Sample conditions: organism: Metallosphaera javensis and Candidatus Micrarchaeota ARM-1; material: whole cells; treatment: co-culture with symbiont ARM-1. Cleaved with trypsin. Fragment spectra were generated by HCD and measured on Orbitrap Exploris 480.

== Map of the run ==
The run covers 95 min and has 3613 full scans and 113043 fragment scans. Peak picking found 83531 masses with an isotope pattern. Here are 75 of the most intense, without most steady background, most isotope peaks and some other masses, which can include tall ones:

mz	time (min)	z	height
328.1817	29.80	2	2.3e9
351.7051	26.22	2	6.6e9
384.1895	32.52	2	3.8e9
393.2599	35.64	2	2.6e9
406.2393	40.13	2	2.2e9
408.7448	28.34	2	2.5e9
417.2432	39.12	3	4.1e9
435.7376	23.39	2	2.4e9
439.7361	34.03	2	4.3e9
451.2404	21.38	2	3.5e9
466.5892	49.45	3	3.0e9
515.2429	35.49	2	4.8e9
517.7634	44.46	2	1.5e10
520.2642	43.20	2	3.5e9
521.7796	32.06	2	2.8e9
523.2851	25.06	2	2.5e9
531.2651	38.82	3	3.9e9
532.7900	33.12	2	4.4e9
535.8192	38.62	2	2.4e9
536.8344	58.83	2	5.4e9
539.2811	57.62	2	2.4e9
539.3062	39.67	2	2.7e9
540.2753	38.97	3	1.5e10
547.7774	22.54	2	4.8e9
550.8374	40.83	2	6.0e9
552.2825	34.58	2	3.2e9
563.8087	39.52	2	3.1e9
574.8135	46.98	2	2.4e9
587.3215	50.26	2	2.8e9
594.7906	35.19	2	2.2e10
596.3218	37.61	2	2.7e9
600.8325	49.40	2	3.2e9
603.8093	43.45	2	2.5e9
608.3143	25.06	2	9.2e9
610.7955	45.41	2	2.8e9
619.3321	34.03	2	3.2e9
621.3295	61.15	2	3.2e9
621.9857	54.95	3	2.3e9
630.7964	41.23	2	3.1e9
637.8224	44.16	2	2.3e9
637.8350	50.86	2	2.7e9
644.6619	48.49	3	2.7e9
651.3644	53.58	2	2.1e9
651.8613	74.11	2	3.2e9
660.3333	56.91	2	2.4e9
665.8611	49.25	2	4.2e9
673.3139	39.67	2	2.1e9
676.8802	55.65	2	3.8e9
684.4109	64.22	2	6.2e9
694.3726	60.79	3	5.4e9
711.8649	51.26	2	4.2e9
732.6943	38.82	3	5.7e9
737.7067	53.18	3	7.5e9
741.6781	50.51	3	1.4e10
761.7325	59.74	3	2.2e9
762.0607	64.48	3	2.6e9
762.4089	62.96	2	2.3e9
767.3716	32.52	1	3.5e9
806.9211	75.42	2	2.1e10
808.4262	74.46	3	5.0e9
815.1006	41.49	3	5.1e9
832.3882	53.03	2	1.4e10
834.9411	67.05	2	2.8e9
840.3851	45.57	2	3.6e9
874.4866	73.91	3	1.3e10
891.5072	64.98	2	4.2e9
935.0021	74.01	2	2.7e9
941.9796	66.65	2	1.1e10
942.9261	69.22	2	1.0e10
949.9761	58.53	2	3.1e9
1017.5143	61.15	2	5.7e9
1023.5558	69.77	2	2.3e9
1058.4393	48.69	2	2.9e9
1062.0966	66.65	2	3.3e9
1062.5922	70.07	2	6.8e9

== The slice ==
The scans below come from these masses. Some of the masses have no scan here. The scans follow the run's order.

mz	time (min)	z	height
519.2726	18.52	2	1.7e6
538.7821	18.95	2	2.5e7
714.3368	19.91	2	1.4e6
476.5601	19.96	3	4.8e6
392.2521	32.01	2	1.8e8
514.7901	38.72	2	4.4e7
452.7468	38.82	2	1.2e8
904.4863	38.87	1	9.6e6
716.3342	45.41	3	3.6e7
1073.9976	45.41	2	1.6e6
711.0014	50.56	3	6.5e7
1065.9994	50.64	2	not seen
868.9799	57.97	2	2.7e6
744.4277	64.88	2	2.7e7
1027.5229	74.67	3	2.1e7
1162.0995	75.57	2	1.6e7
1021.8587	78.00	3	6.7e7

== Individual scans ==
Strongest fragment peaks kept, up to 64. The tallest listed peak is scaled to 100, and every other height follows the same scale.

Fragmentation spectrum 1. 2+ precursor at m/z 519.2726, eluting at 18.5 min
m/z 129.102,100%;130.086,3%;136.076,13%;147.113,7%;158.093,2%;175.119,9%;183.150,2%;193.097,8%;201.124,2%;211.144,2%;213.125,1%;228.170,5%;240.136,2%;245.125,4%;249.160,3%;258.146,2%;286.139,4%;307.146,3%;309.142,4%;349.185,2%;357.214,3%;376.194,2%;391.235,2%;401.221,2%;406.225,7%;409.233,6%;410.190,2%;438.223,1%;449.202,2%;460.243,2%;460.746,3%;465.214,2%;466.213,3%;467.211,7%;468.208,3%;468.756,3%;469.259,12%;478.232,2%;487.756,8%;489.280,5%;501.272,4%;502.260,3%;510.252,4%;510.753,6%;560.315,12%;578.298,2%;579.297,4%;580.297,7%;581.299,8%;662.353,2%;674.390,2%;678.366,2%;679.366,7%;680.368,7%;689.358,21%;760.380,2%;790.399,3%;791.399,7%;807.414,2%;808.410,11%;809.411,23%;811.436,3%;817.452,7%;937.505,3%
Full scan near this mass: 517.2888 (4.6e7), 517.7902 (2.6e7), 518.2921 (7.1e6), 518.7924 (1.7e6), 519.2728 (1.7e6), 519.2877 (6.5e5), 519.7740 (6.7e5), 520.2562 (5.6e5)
Ranked matches:
#1 GYKEALSNR | very high, 99%
Fragment annotation: 136.076 [Y immonium], 158.093 [y(1)-NH3], 175.119 [y(1)], 193.097 [a(2)], 349.185 [b(3)], 376.194 [y(3)], 409.233 [y(7)^2], 478.232 [b(4)], 489.280 [y(4)], 510.753 [parent-NH3^2], 560.315 [y(5)], 662.353 [b(6)], 689.358 [y(6)], 817.452 [y(7)]

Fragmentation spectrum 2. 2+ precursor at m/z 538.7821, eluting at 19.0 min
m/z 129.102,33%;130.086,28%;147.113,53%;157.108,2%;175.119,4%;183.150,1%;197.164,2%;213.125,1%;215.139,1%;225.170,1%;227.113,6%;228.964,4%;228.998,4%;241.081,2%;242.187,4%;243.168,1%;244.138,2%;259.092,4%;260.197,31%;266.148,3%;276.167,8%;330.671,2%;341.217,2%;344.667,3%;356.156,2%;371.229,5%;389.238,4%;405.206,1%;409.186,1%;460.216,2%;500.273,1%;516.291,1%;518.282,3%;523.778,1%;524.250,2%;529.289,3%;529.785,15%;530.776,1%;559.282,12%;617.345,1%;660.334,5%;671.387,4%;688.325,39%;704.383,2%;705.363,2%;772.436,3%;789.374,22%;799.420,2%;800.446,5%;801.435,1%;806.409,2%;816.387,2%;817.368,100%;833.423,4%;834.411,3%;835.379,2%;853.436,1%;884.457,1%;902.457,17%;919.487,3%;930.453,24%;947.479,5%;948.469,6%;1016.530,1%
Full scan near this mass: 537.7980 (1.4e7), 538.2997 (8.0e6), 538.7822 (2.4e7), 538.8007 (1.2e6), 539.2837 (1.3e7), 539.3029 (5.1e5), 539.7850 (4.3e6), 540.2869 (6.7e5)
Ranked matches:
#1 SRESVEELK | very high, 99%
Fragment annotation: 129.102 [y(1)-H2O], 130.086 [y(1)-NH3], 147.113 [y(1)], 227.113 [b(2)-NH3], 241.081 [internal EE-H2O], 242.187 [y(2)-H2O], 243.168 [y(2)-NH3], 244.138 [b(2)], 259.092 [internal EE], 260.197 [y(2)], 344.667 [b(6)^2], 356.156 [b(3)-NH3], 371.229 [y(3)-H2O], 389.238 [y(3)], 409.186 [b(7)^2], 460.216 [b(4)], 500.273 [y(4)-H2O], 518.282 [y(4)], 559.282 [b(5)], 617.345 [y(5)], 660.334 [a(6)], 688.325 [b(6)], 704.383 [y(6)], 789.374 [a(7)], 817.368 [b(7)], 833.423 [y(7)], 902.457 [a(8)], 930.453 [b(8)]

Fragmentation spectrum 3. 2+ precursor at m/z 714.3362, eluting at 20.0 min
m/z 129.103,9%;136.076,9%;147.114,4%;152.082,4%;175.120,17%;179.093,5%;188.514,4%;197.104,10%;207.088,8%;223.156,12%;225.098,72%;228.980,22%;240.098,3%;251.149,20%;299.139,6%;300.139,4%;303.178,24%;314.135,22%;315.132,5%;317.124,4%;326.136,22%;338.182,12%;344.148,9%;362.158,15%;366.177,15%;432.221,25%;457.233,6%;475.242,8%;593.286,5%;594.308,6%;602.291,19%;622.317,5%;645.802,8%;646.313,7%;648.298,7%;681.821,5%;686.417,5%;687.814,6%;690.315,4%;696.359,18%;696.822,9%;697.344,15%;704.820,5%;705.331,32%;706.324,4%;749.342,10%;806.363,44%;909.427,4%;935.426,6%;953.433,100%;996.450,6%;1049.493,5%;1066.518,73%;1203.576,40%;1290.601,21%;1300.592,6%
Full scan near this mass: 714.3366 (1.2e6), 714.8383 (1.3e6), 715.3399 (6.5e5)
Ranked matches:
#1 HSHLFGTTDEQR | very high, 99%
Fragment annotation: 175.120 [y(1)], 197.104 [a(2)], 207.088 [b(2)-H2O], 223.156 [internal HL-CO], 225.098 [b(2)], 251.149 [internal HL], 303.178 [y(2)], 338.182 [internal SHL], 344.148 [b(3)-H2O], 362.158 [b(3)], 432.221 [y(3)], 457.233 [b(4)-H2O], 475.242 [b(4)], 593.286 [y(10)-H2O^2], 602.291 [y(10)^2], 645.802 [y(11)^2], 648.298 [y(5)], 705.331 [parent-H2O^2], 749.342 [y(6)], 806.363 [y(7)], 935.426 [y(8)-H2O], 953.433 [y(8)], 996.450 [b(9)], 1049.493 [y(9)-NH3], 1066.518 [y(9)], 1203.576 [y(10)], 1290.601 [y(11)]

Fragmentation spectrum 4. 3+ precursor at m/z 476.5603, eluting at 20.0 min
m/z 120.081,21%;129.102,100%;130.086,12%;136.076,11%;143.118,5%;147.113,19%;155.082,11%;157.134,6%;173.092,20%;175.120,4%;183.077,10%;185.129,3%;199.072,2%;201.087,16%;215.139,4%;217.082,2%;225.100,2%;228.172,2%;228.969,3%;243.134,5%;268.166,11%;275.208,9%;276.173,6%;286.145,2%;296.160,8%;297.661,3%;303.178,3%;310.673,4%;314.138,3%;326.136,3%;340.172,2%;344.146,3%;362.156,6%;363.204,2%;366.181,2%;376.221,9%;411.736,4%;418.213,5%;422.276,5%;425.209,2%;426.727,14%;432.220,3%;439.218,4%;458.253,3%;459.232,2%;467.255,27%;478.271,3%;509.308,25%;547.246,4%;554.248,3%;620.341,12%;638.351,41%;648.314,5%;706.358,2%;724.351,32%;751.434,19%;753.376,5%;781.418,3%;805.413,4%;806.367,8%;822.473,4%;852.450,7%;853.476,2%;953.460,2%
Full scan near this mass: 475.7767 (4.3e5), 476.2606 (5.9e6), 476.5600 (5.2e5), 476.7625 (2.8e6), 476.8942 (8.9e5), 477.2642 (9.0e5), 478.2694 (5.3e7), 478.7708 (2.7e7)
Same neutral mass as scan 3, in a different charge state and at about the same time. Shared peaks include that scan's b(2), b(3), y(1), y(2), y(3) and y(7).
Ranked matches:
#1 HSHLFGTTDEQR | high, 90%
Fragment annotation: 120.081 [F immonium], 175.120 [y(1)], 225.100 [b(2)], 303.178 [y(2)], 340.172 [b(6)^2], 344.146 [b(3)-H2O], 362.156 [b(3)], 432.220 [y(3)], 547.246 [y(4)], 554.248 [b(10)-H2O^2], 806.367 [y(7)]

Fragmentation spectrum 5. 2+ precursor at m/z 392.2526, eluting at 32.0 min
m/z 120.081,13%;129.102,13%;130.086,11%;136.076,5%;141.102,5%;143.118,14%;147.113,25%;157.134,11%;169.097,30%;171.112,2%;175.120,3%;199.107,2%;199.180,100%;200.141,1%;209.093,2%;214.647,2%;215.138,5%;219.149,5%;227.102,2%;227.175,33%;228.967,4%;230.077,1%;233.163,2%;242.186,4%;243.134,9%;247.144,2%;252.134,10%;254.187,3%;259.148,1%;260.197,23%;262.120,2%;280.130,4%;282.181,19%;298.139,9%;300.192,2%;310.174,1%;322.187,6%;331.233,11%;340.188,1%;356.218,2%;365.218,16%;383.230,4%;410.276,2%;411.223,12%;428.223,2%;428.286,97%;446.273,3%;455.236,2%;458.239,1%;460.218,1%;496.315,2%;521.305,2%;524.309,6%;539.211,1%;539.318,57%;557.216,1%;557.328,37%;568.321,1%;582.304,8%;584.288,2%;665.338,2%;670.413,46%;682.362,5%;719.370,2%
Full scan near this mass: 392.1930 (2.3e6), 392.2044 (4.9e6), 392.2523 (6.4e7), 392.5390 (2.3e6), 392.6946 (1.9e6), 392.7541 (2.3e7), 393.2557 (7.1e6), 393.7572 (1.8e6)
Ranked matches:
#1 LLEPAIK | high, 95%
Fragment annotation: 129.102 [y(1)-H2O], 130.086 [y(1)-NH3], 141.102 [internal PA-CO], 147.113 [y(1)], 169.097 [internal PA], 199.107 [internal EP-CO], 199.180 [a(2)], 209.093 [internal EP-H2O], 214.647 [y(4)^2], 215.138 [internal LE-CO], 227.102 [internal EP], 227.175 [b(2)], 242.186 [y(2)-H2O], 243.134 [internal LE], 260.197 [y(2)], 280.130 [internal EPA-H2O], 282.181 [internal PAI], 298.139 [internal EPA], 331.233 [y(3)], 340.188 [internal LEP], 356.218 [b(3)], 410.276 [y(4)-H2O], 411.223 [internal LEPA], 428.286 [y(4)], 496.315 [a(5)], 524.309 [b(5)], 539.318 [y(5)-H2O], 557.328 [y(5)], 670.413 [y(6)]

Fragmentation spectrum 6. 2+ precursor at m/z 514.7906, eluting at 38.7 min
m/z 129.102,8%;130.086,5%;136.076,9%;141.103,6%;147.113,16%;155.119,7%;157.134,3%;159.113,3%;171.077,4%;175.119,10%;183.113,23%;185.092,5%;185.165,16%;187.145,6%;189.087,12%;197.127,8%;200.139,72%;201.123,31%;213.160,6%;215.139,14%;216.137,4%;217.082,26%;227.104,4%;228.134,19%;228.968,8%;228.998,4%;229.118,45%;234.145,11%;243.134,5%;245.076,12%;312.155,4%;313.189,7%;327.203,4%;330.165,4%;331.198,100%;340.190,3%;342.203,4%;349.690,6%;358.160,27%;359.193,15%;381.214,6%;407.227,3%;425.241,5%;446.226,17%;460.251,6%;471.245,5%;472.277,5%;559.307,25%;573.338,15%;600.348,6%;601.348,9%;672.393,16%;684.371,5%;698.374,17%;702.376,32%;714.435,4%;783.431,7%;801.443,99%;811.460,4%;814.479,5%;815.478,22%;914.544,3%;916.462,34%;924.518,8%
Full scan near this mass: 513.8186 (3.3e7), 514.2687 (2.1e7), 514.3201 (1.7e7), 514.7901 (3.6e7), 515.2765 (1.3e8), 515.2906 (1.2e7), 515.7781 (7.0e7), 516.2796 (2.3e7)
Ranked matches: unidentified

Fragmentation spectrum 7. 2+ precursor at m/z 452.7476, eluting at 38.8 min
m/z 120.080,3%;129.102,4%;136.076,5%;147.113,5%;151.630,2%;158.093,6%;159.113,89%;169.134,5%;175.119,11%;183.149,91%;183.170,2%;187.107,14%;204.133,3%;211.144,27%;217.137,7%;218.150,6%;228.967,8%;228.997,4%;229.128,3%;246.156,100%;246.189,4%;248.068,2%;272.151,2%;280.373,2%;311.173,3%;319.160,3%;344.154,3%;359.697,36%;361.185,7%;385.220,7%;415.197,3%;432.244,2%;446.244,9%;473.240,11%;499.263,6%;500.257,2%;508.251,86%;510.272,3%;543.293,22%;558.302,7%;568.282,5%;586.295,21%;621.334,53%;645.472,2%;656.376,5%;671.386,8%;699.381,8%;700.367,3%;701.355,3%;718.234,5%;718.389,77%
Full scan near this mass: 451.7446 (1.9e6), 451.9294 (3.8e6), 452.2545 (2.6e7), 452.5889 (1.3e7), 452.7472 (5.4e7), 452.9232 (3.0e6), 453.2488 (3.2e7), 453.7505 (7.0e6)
Ranked matches:
#1 SVPIFDAR | high, 95%
Fragment annotation: 120.080 [F immonium], 158.093 [y(1)-NH3], 159.113 [a(2)], 175.119 [y(1)], 183.149 [internal PI-CO], 187.107 [b(2)], 211.144 [internal PI], 229.128 [y(2)-NH3], 246.156 [y(2)], 311.173 [y(5)^2], 344.154 [y(3)-NH3], 359.697 [y(6)^2], 361.185 [y(3)], 473.240 [internal PIFD], 508.251 [y(4)], 621.334 [y(5)], 701.355 [y(6)-NH3], 718.389 [y(6)]

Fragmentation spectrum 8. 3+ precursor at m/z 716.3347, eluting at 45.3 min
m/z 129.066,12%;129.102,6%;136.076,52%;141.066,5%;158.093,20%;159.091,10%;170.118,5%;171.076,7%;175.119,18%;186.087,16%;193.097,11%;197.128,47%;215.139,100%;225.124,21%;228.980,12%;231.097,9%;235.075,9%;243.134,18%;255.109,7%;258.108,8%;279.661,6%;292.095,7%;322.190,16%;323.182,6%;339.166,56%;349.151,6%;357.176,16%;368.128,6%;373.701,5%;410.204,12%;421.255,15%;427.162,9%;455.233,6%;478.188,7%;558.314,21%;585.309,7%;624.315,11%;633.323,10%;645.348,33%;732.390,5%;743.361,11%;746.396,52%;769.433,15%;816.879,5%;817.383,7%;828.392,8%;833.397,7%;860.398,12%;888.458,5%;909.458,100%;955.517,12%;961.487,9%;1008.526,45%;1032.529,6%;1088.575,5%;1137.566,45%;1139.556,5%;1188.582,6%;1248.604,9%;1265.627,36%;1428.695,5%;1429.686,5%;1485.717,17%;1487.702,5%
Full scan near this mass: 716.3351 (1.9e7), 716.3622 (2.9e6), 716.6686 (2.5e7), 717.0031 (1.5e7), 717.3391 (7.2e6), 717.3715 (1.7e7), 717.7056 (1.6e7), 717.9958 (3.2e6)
Ranked matches:
#1 EINASM(ox)GYQEVYTSHVFR | very high, 99%
Fragment annotation: 136.076 [Y immonium], 158.093 [y(1)-NH3], 175.119 [y(1)], 186.087 [internal NA], 215.139 [a(2)], 225.124 [b(2)-H2O], 235.075 [internal SM(ox)], 243.134 [b(2)], 258.108 [internal QE], 279.661 [y(4)^2], 292.095 [internal SM(ox)G], 322.190 [y(2)], 323.182 [y(5)^2], 339.166 [b(3)-H2O], 349.151 [internal GYQ], 357.176 [b(3)], 368.128 [internal M(ox)GY], 373.701 [y(6)^2], 410.204 [b(4)-H2O], 421.255 [y(3)], 455.233 [y(7)^2], 558.314 [y(4)], 624.315 [y(10)-H2O^2], 633.323 [y(10)^2], 645.348 [y(5)], 743.361 [y(12)^2], 746.396 [y(6)], 816.879 [y(13)^2], 817.383 [y(13)^2 13C], 828.392 [y(14)-CH4SO^2], 860.398 [y(14)^2], 909.458 [y(7)], 1008.526 [y(8)], 1137.566 [y(9)], 1248.604 [y(10)-NH3], 1265.627 [y(10)], 1428.695 [y(11)], 1429.686 [y(11) 13C], 1485.717 [y(12)]

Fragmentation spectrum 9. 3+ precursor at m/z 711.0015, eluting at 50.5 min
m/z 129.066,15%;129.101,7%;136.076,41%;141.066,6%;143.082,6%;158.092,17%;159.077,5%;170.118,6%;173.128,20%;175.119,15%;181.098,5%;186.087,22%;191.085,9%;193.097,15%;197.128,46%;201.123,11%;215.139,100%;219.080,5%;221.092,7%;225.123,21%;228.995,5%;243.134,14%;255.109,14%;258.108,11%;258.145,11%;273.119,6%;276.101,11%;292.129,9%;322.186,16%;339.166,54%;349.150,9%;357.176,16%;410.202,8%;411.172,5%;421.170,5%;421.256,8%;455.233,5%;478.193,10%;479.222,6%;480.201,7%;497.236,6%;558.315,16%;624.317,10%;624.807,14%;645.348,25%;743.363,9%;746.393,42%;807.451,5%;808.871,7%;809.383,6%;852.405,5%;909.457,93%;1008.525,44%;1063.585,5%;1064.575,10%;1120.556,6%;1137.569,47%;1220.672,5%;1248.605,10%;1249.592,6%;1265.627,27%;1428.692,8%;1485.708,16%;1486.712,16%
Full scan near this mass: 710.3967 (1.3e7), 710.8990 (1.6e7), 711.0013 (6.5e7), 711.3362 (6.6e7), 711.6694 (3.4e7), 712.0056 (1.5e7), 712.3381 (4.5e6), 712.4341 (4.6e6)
Against scan 8, the neutral mass is about 16.00 Da lighter. Shared peaks include that scan's y(7), y(7)^2, y(8), y(9), y(10), y(11), y(12) and y(12)^2.
Ranked matches:
#1 EINASMGYQEVYTSHVFR | very high, 99%
Fragment annotation: 136.076 [Y immonium], 141.066 [internal AS-H2O], 158.092 [y(1)-NH3], 159.077 [internal AS], 175.119 [y(1)], 186.087 [internal NA], 191.085 [internal SM-CO], 193.097 [internal GY-CO], 215.139 [a(2)], 219.080 [internal SM], 221.092 [internal GY], 225.123 [b(2)-H2O], 243.134 [b(2)], 255.109 [internal NAS-H2O], 258.108 [internal QE], 273.119 [internal NAS], 276.101 [internal SMG], 292.129 [internal YQ], 322.186 [y(2)], 339.166 [b(3)-H2O], 349.150 [internal GYQ], 357.176 [b(3)], 410.202 [b(4)-H2O], 421.170 [internal YQE], 421.256 [y(3)], 455.233 [y(7)^2], 478.193 [internal GYQE], 497.236 [b(5)-H2O], 558.315 [y(4)], 624.317 [y(10)-H2O^2], 624.807 [y(10)-NH3^2], 645.348 [y(5)], 743.363 [y(12)^2], 746.393 [y(6)], 909.457 [y(7)], 1008.525 [y(8)], 1137.569 [y(9)], 1248.605 [y(10)-NH3], 1265.627 [y(10)], 1428.692 [y(11)], 1485.708 [y(12)], 1486.712 [y(12) 13C]

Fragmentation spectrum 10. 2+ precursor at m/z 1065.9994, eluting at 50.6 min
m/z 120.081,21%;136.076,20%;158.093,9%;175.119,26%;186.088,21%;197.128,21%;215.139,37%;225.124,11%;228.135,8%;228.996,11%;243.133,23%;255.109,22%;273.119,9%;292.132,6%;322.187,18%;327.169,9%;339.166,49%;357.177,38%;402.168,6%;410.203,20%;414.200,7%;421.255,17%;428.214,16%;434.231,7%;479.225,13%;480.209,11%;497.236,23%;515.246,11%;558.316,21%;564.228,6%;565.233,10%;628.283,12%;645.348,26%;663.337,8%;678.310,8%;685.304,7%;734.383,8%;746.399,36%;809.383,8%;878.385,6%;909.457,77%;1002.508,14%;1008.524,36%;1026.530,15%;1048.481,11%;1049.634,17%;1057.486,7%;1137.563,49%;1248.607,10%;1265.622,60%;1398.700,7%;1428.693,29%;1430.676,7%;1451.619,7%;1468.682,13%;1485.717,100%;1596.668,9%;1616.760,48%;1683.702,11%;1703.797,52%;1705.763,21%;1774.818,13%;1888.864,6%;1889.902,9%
The same neutral mass as scan 9, in a different charge state and at about the same time. Shared peaks include scan 9's y(5), y(6), y(7), y(8), y(9), y(10), y(11) and y(12).
Ranked matches:
#1 EINASMGYQEVYTSHVFR | very high, 99%
Fragment annotation: 120.081 [F immonium], 136.076 [Y immonium], 158.093 [y(1)-NH3], 175.119 [y(1)], 186.088 [internal NA], 215.139 [a(2)], 225.124 [b(2)-H2O], 228.135 [internal IN], 243.133 [b(2)], 255.109 [internal NAS-H2O], 273.119 [internal NAS], 292.132 [internal YQ], 322.187 [y(2)], 339.166 [b(3)-H2O], 357.177 [b(3)], 410.203 [b(4)-H2O], 421.255 [y(3)], 428.214 [b(4)], 497.236 [b(5)-H2O], 515.246 [b(5)], 558.316 [y(4)], 628.283 [b(6)-H2O], 645.348 [y(5)], 685.304 [b(7)-H2O], 746.399 [y(6)], 909.457 [y(7)], 1008.524 [y(8)], 1057.486 [parent-NH3^2], 1137.563 [y(9)], 1248.607 [y(10)-NH3], 1265.622 [y(10)], 1428.693 [y(11)], 1468.682 [y(12)-NH3], 1485.717 [y(12)], 1616.760 [y(13)], 1703.797 [y(14)], 1774.818 [y(15)], 1888.864 [y(16)]

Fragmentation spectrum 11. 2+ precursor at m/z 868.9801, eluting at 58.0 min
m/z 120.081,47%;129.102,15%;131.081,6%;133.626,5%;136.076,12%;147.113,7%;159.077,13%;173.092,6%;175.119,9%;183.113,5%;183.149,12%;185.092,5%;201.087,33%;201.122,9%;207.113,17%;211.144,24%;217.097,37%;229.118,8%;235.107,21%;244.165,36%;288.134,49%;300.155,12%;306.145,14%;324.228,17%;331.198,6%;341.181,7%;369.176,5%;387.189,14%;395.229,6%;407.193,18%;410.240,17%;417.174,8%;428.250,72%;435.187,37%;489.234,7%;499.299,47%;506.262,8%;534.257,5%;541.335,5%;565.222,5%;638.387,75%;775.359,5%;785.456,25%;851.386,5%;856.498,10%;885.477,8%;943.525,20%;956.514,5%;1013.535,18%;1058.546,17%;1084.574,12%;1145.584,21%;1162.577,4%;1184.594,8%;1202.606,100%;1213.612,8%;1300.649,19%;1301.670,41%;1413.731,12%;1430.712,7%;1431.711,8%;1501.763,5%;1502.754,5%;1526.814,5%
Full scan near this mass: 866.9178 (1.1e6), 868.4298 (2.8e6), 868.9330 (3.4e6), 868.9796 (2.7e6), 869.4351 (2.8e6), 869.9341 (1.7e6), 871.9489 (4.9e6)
Ranked matches:
#1 LPLLSEAGATVADPQVR | very high, 99%
Fragment annotation: 175.119 [y(1)], 183.149 [a(2)], 211.144 [b(2)], 324.228 [b(3)], 499.299 [y(4)], 885.477 [y(8)], 956.514 [y(9)], 1013.535 [y(10)], 1084.574 [y(11)], 1213.612 [y(12)], 1300.649 [y(13)], 1413.731 [y(14)], 1526.814 [y(15)]

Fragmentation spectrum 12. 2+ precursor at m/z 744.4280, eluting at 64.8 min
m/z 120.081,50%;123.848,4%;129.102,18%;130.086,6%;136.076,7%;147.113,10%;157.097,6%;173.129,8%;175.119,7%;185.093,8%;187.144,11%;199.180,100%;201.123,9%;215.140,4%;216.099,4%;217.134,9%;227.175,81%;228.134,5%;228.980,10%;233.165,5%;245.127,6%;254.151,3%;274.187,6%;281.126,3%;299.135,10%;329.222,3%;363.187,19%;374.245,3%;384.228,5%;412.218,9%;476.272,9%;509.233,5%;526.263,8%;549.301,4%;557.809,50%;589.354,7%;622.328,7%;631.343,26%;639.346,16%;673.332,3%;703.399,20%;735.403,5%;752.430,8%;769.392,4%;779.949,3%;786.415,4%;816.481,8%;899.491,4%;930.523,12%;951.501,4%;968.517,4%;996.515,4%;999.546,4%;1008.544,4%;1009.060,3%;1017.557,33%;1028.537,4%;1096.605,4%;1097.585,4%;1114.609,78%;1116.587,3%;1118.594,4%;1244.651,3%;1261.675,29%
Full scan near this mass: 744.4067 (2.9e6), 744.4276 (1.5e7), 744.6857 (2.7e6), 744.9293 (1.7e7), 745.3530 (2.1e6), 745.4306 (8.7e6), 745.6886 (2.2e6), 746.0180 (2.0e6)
Ranked matches:
#1 IIFPSNINLISEK | high, 95%
Fragment annotation: 120.081 [F immonium], 129.102 [y(1)-H2O], 130.086 [y(1)-NH3], 147.113 [y(1)], 157.097 [internal PS-CO], 173.129 [internal IS-CO], 185.093 [internal PS], 199.180 [a(2)], 201.123 [internal IS], 217.134 [internal FP-CO], 227.175 [b(2)], 228.134 [internal NI], 245.127 [internal FP], 281.126 [internal PSN-H2O], 299.135 [internal PSN], 363.187 [y(3)], 374.245 [b(3)], 412.218 [internal PSNI], 476.272 [y(4)], 526.263 [internal PSNIN], 557.809 [y(10)^2], 589.354 [y(5)], 631.343 [y(11)^2], 639.346 [internal PSNINL], 703.399 [y(6)], 816.481 [y(7)], 899.491 [b(8)], 930.523 [y(8)], 999.546 [y(9)-H2O], 1017.557 [y(9)], 1096.605 [y(10)-H2O], 1097.585 [y(10)-NH3], 1114.609 [y(10)], 1244.651 [y(11)-NH3], 1261.675 [y(11)]

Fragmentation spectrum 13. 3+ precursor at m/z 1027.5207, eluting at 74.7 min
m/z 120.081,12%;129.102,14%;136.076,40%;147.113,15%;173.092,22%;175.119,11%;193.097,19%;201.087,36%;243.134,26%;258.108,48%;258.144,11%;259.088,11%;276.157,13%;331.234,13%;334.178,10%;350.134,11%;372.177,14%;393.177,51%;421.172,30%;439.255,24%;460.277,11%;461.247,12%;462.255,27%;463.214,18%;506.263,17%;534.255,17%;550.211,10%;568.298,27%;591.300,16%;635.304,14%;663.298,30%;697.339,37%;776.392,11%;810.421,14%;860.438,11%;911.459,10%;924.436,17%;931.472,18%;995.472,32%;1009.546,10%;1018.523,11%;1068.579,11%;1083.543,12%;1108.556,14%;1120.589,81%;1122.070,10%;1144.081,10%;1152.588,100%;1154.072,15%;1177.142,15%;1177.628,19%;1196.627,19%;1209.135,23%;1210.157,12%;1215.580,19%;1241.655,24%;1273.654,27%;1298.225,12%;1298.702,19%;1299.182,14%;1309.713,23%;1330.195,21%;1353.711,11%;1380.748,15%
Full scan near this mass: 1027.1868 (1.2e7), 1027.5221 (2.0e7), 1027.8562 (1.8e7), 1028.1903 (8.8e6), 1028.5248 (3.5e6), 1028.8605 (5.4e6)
Ranked matches:
#1 AEGYIEIPSNLDRVETALIASM(ox)VESVEK picked at isotope +1 | very high, 99%
Fragment annotation: 129.102 [y(1)-H2O], 136.076 [Y immonium], 147.113 [y(1)], 173.092 [a(2)], 201.087 [b(2)], 243.134 [internal IE], 258.108 [b(3)], 258.144 [y(2)-H2O], 276.157 [y(2)], 334.178 [internal GYI], 350.134 [internal EGY], 393.177 [a(4)], 421.172 [b(4)], 462.255 [y(4)], 506.263 [a(5)], 534.255 [b(5)], 591.300 [y(5)], 635.304 [a(6)], 663.298 [b(6)], 860.438 [y(8)-CH4SO], 924.436 [y(8)], 931.472 [y(9)-CH4SO], 995.472 [y(9)], 1108.556 [y(10)], 1120.589 [y(21)-CH4SO^2], 1122.070 [b(21)^2], 1144.081 [y(21)-NH3^2], 1152.588 [y(21)^2], 1209.135 [y(22)^2], 1241.655 [y(23)-CH4SO^2], 1273.654 [y(23)^2], 1330.195 [y(24)^2]

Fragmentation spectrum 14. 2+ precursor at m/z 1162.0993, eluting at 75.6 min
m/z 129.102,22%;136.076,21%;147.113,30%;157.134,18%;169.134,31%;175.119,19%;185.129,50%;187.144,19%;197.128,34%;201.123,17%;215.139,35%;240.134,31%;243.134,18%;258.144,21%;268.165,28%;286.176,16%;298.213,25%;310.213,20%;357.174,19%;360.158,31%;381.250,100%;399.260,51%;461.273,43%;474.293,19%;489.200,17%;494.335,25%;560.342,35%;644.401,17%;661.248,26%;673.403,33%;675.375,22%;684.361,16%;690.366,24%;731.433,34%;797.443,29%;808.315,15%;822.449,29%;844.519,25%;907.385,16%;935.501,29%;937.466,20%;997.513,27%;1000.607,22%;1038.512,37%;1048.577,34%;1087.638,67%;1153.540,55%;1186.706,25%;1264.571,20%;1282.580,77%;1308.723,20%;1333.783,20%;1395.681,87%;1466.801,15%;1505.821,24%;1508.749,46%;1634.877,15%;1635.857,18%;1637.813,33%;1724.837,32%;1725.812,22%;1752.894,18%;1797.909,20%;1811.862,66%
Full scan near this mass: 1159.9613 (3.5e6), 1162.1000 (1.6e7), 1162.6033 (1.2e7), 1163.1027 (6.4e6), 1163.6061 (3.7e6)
Ranked matches:
#1 LALTISSELLEDTDFDVNTVK | very high, 99%
Fragment annotation: 129.102 [y(1)-H2O], 147.113 [y(1)], 157.134 [a(2)], 185.129 [b(2)], 187.144 [internal LT-CO], 197.128 [internal LT-H2O], 201.123 [internal IS], 215.139 [internal LT], 243.134 [internal EL], 268.165 [internal ALT-H2O], 286.176 [internal ALT], 298.213 [b(3)], 381.250 [b(4)-H2O], 399.260 [b(4)], 461.273 [y(4)], 494.335 [b(5)-H2O], 560.342 [y(5)], 675.375 [y(6)], 797.443 [b(8)-H2O], 937.466 [y(8)], 1038.512 [y(9)], 1153.540 [y(10)], 1264.571 [y(11)-H2O], 1282.580 [y(11)], 1395.681 [y(12)], 1508.749 [y(13)], 1637.813 [y(14)], 1724.837 [y(15)], 1811.862 [y(16)]

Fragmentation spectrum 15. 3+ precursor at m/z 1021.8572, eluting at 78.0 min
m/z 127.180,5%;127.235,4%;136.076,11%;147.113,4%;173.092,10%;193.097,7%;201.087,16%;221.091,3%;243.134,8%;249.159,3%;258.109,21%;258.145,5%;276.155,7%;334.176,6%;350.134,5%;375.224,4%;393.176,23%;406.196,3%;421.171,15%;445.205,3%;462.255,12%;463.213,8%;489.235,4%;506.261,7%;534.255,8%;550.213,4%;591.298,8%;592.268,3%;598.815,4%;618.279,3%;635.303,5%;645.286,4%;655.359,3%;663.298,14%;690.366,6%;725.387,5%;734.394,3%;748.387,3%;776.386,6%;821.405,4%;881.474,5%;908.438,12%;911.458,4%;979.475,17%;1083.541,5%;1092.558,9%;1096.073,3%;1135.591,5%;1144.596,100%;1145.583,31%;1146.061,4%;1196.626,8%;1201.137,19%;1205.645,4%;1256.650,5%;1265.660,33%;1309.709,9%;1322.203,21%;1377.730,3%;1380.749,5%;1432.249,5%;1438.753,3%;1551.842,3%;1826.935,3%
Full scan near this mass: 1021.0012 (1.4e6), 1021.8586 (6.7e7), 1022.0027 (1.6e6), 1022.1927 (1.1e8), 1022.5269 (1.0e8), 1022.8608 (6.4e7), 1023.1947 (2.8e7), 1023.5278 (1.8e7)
Ranked matches:
#1 AEGYIEIPSNLDRVETALIASMVESVEK | very high, 99%
Fragment annotation: 136.076 [Y immonium], 147.113 [y(1)], 173.092 [a(2)], 193.097 [internal GY-CO], 201.087 [b(2)], 221.091 [internal GY], 243.134 [internal IE], 258.109 [b(3)], 258.145 [y(2)-H2O], 276.155 [y(2)], 334.176 [internal GYI], 350.134 [internal EGY], 375.224 [y(3)], 393.176 [a(4)], 406.196 [internal YIE], 421.171 [b(4)], 462.255 [y(4)], 506.261 [a(5)], 534.255 [b(5)], 591.298 [y(5)], 635.303 [a(6)], 645.286 [b(6)-H2O], 663.298 [b(6)], 690.366 [y(6)], 748.387 [a(7)], 776.386 [b(7)], 821.405 [y(7)], 881.474 [y(16)^2], 908.438 [y(8)], 979.475 [y(9)], 1092.558 [y(10)], 1096.073 [y(20)^2], 1135.591 [y(21)-H2O^2], 1144.596 [y(21)^2], 1201.137 [y(22)^2], 1205.645 [y(11)], 1256.650 [y(23)-H2O^2], 1265.660 [y(23)^2], 1322.203 [y(24)^2], 1377.730 [y(13)], 1432.249 [y(26)^2]

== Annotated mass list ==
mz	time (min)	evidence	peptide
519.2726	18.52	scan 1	GYKEALSNR
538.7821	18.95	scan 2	SRESVEELK
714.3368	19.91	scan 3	HSHLFGTTDEQR
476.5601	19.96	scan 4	HSHLFGTTDEQR
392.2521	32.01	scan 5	LLEPAIK
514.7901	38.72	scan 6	no label
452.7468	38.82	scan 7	SVPIFDAR
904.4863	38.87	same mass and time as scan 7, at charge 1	SVPIFDAR
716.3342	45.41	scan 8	EINASM(ox)GYQEVYTSHVFR
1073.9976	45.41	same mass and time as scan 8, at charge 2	EINASM(ox)GYQEVYTSHVFR
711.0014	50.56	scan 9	EINASMGYQEVYTSHVFR
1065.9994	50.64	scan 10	EINASMGYQEVYTSHVFR
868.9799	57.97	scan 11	LPLLSEAGATVADPQVR
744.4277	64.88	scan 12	IIFPSNINLISEK
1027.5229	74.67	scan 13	AEGYIEIPSNLDRVETALIASM(ox)VESVEK picked at isotope +1
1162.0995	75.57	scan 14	LALTISSELLEDTDFDVNTVK
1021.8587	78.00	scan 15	AEGYIEIPSNLDRVETALIASMVESVEK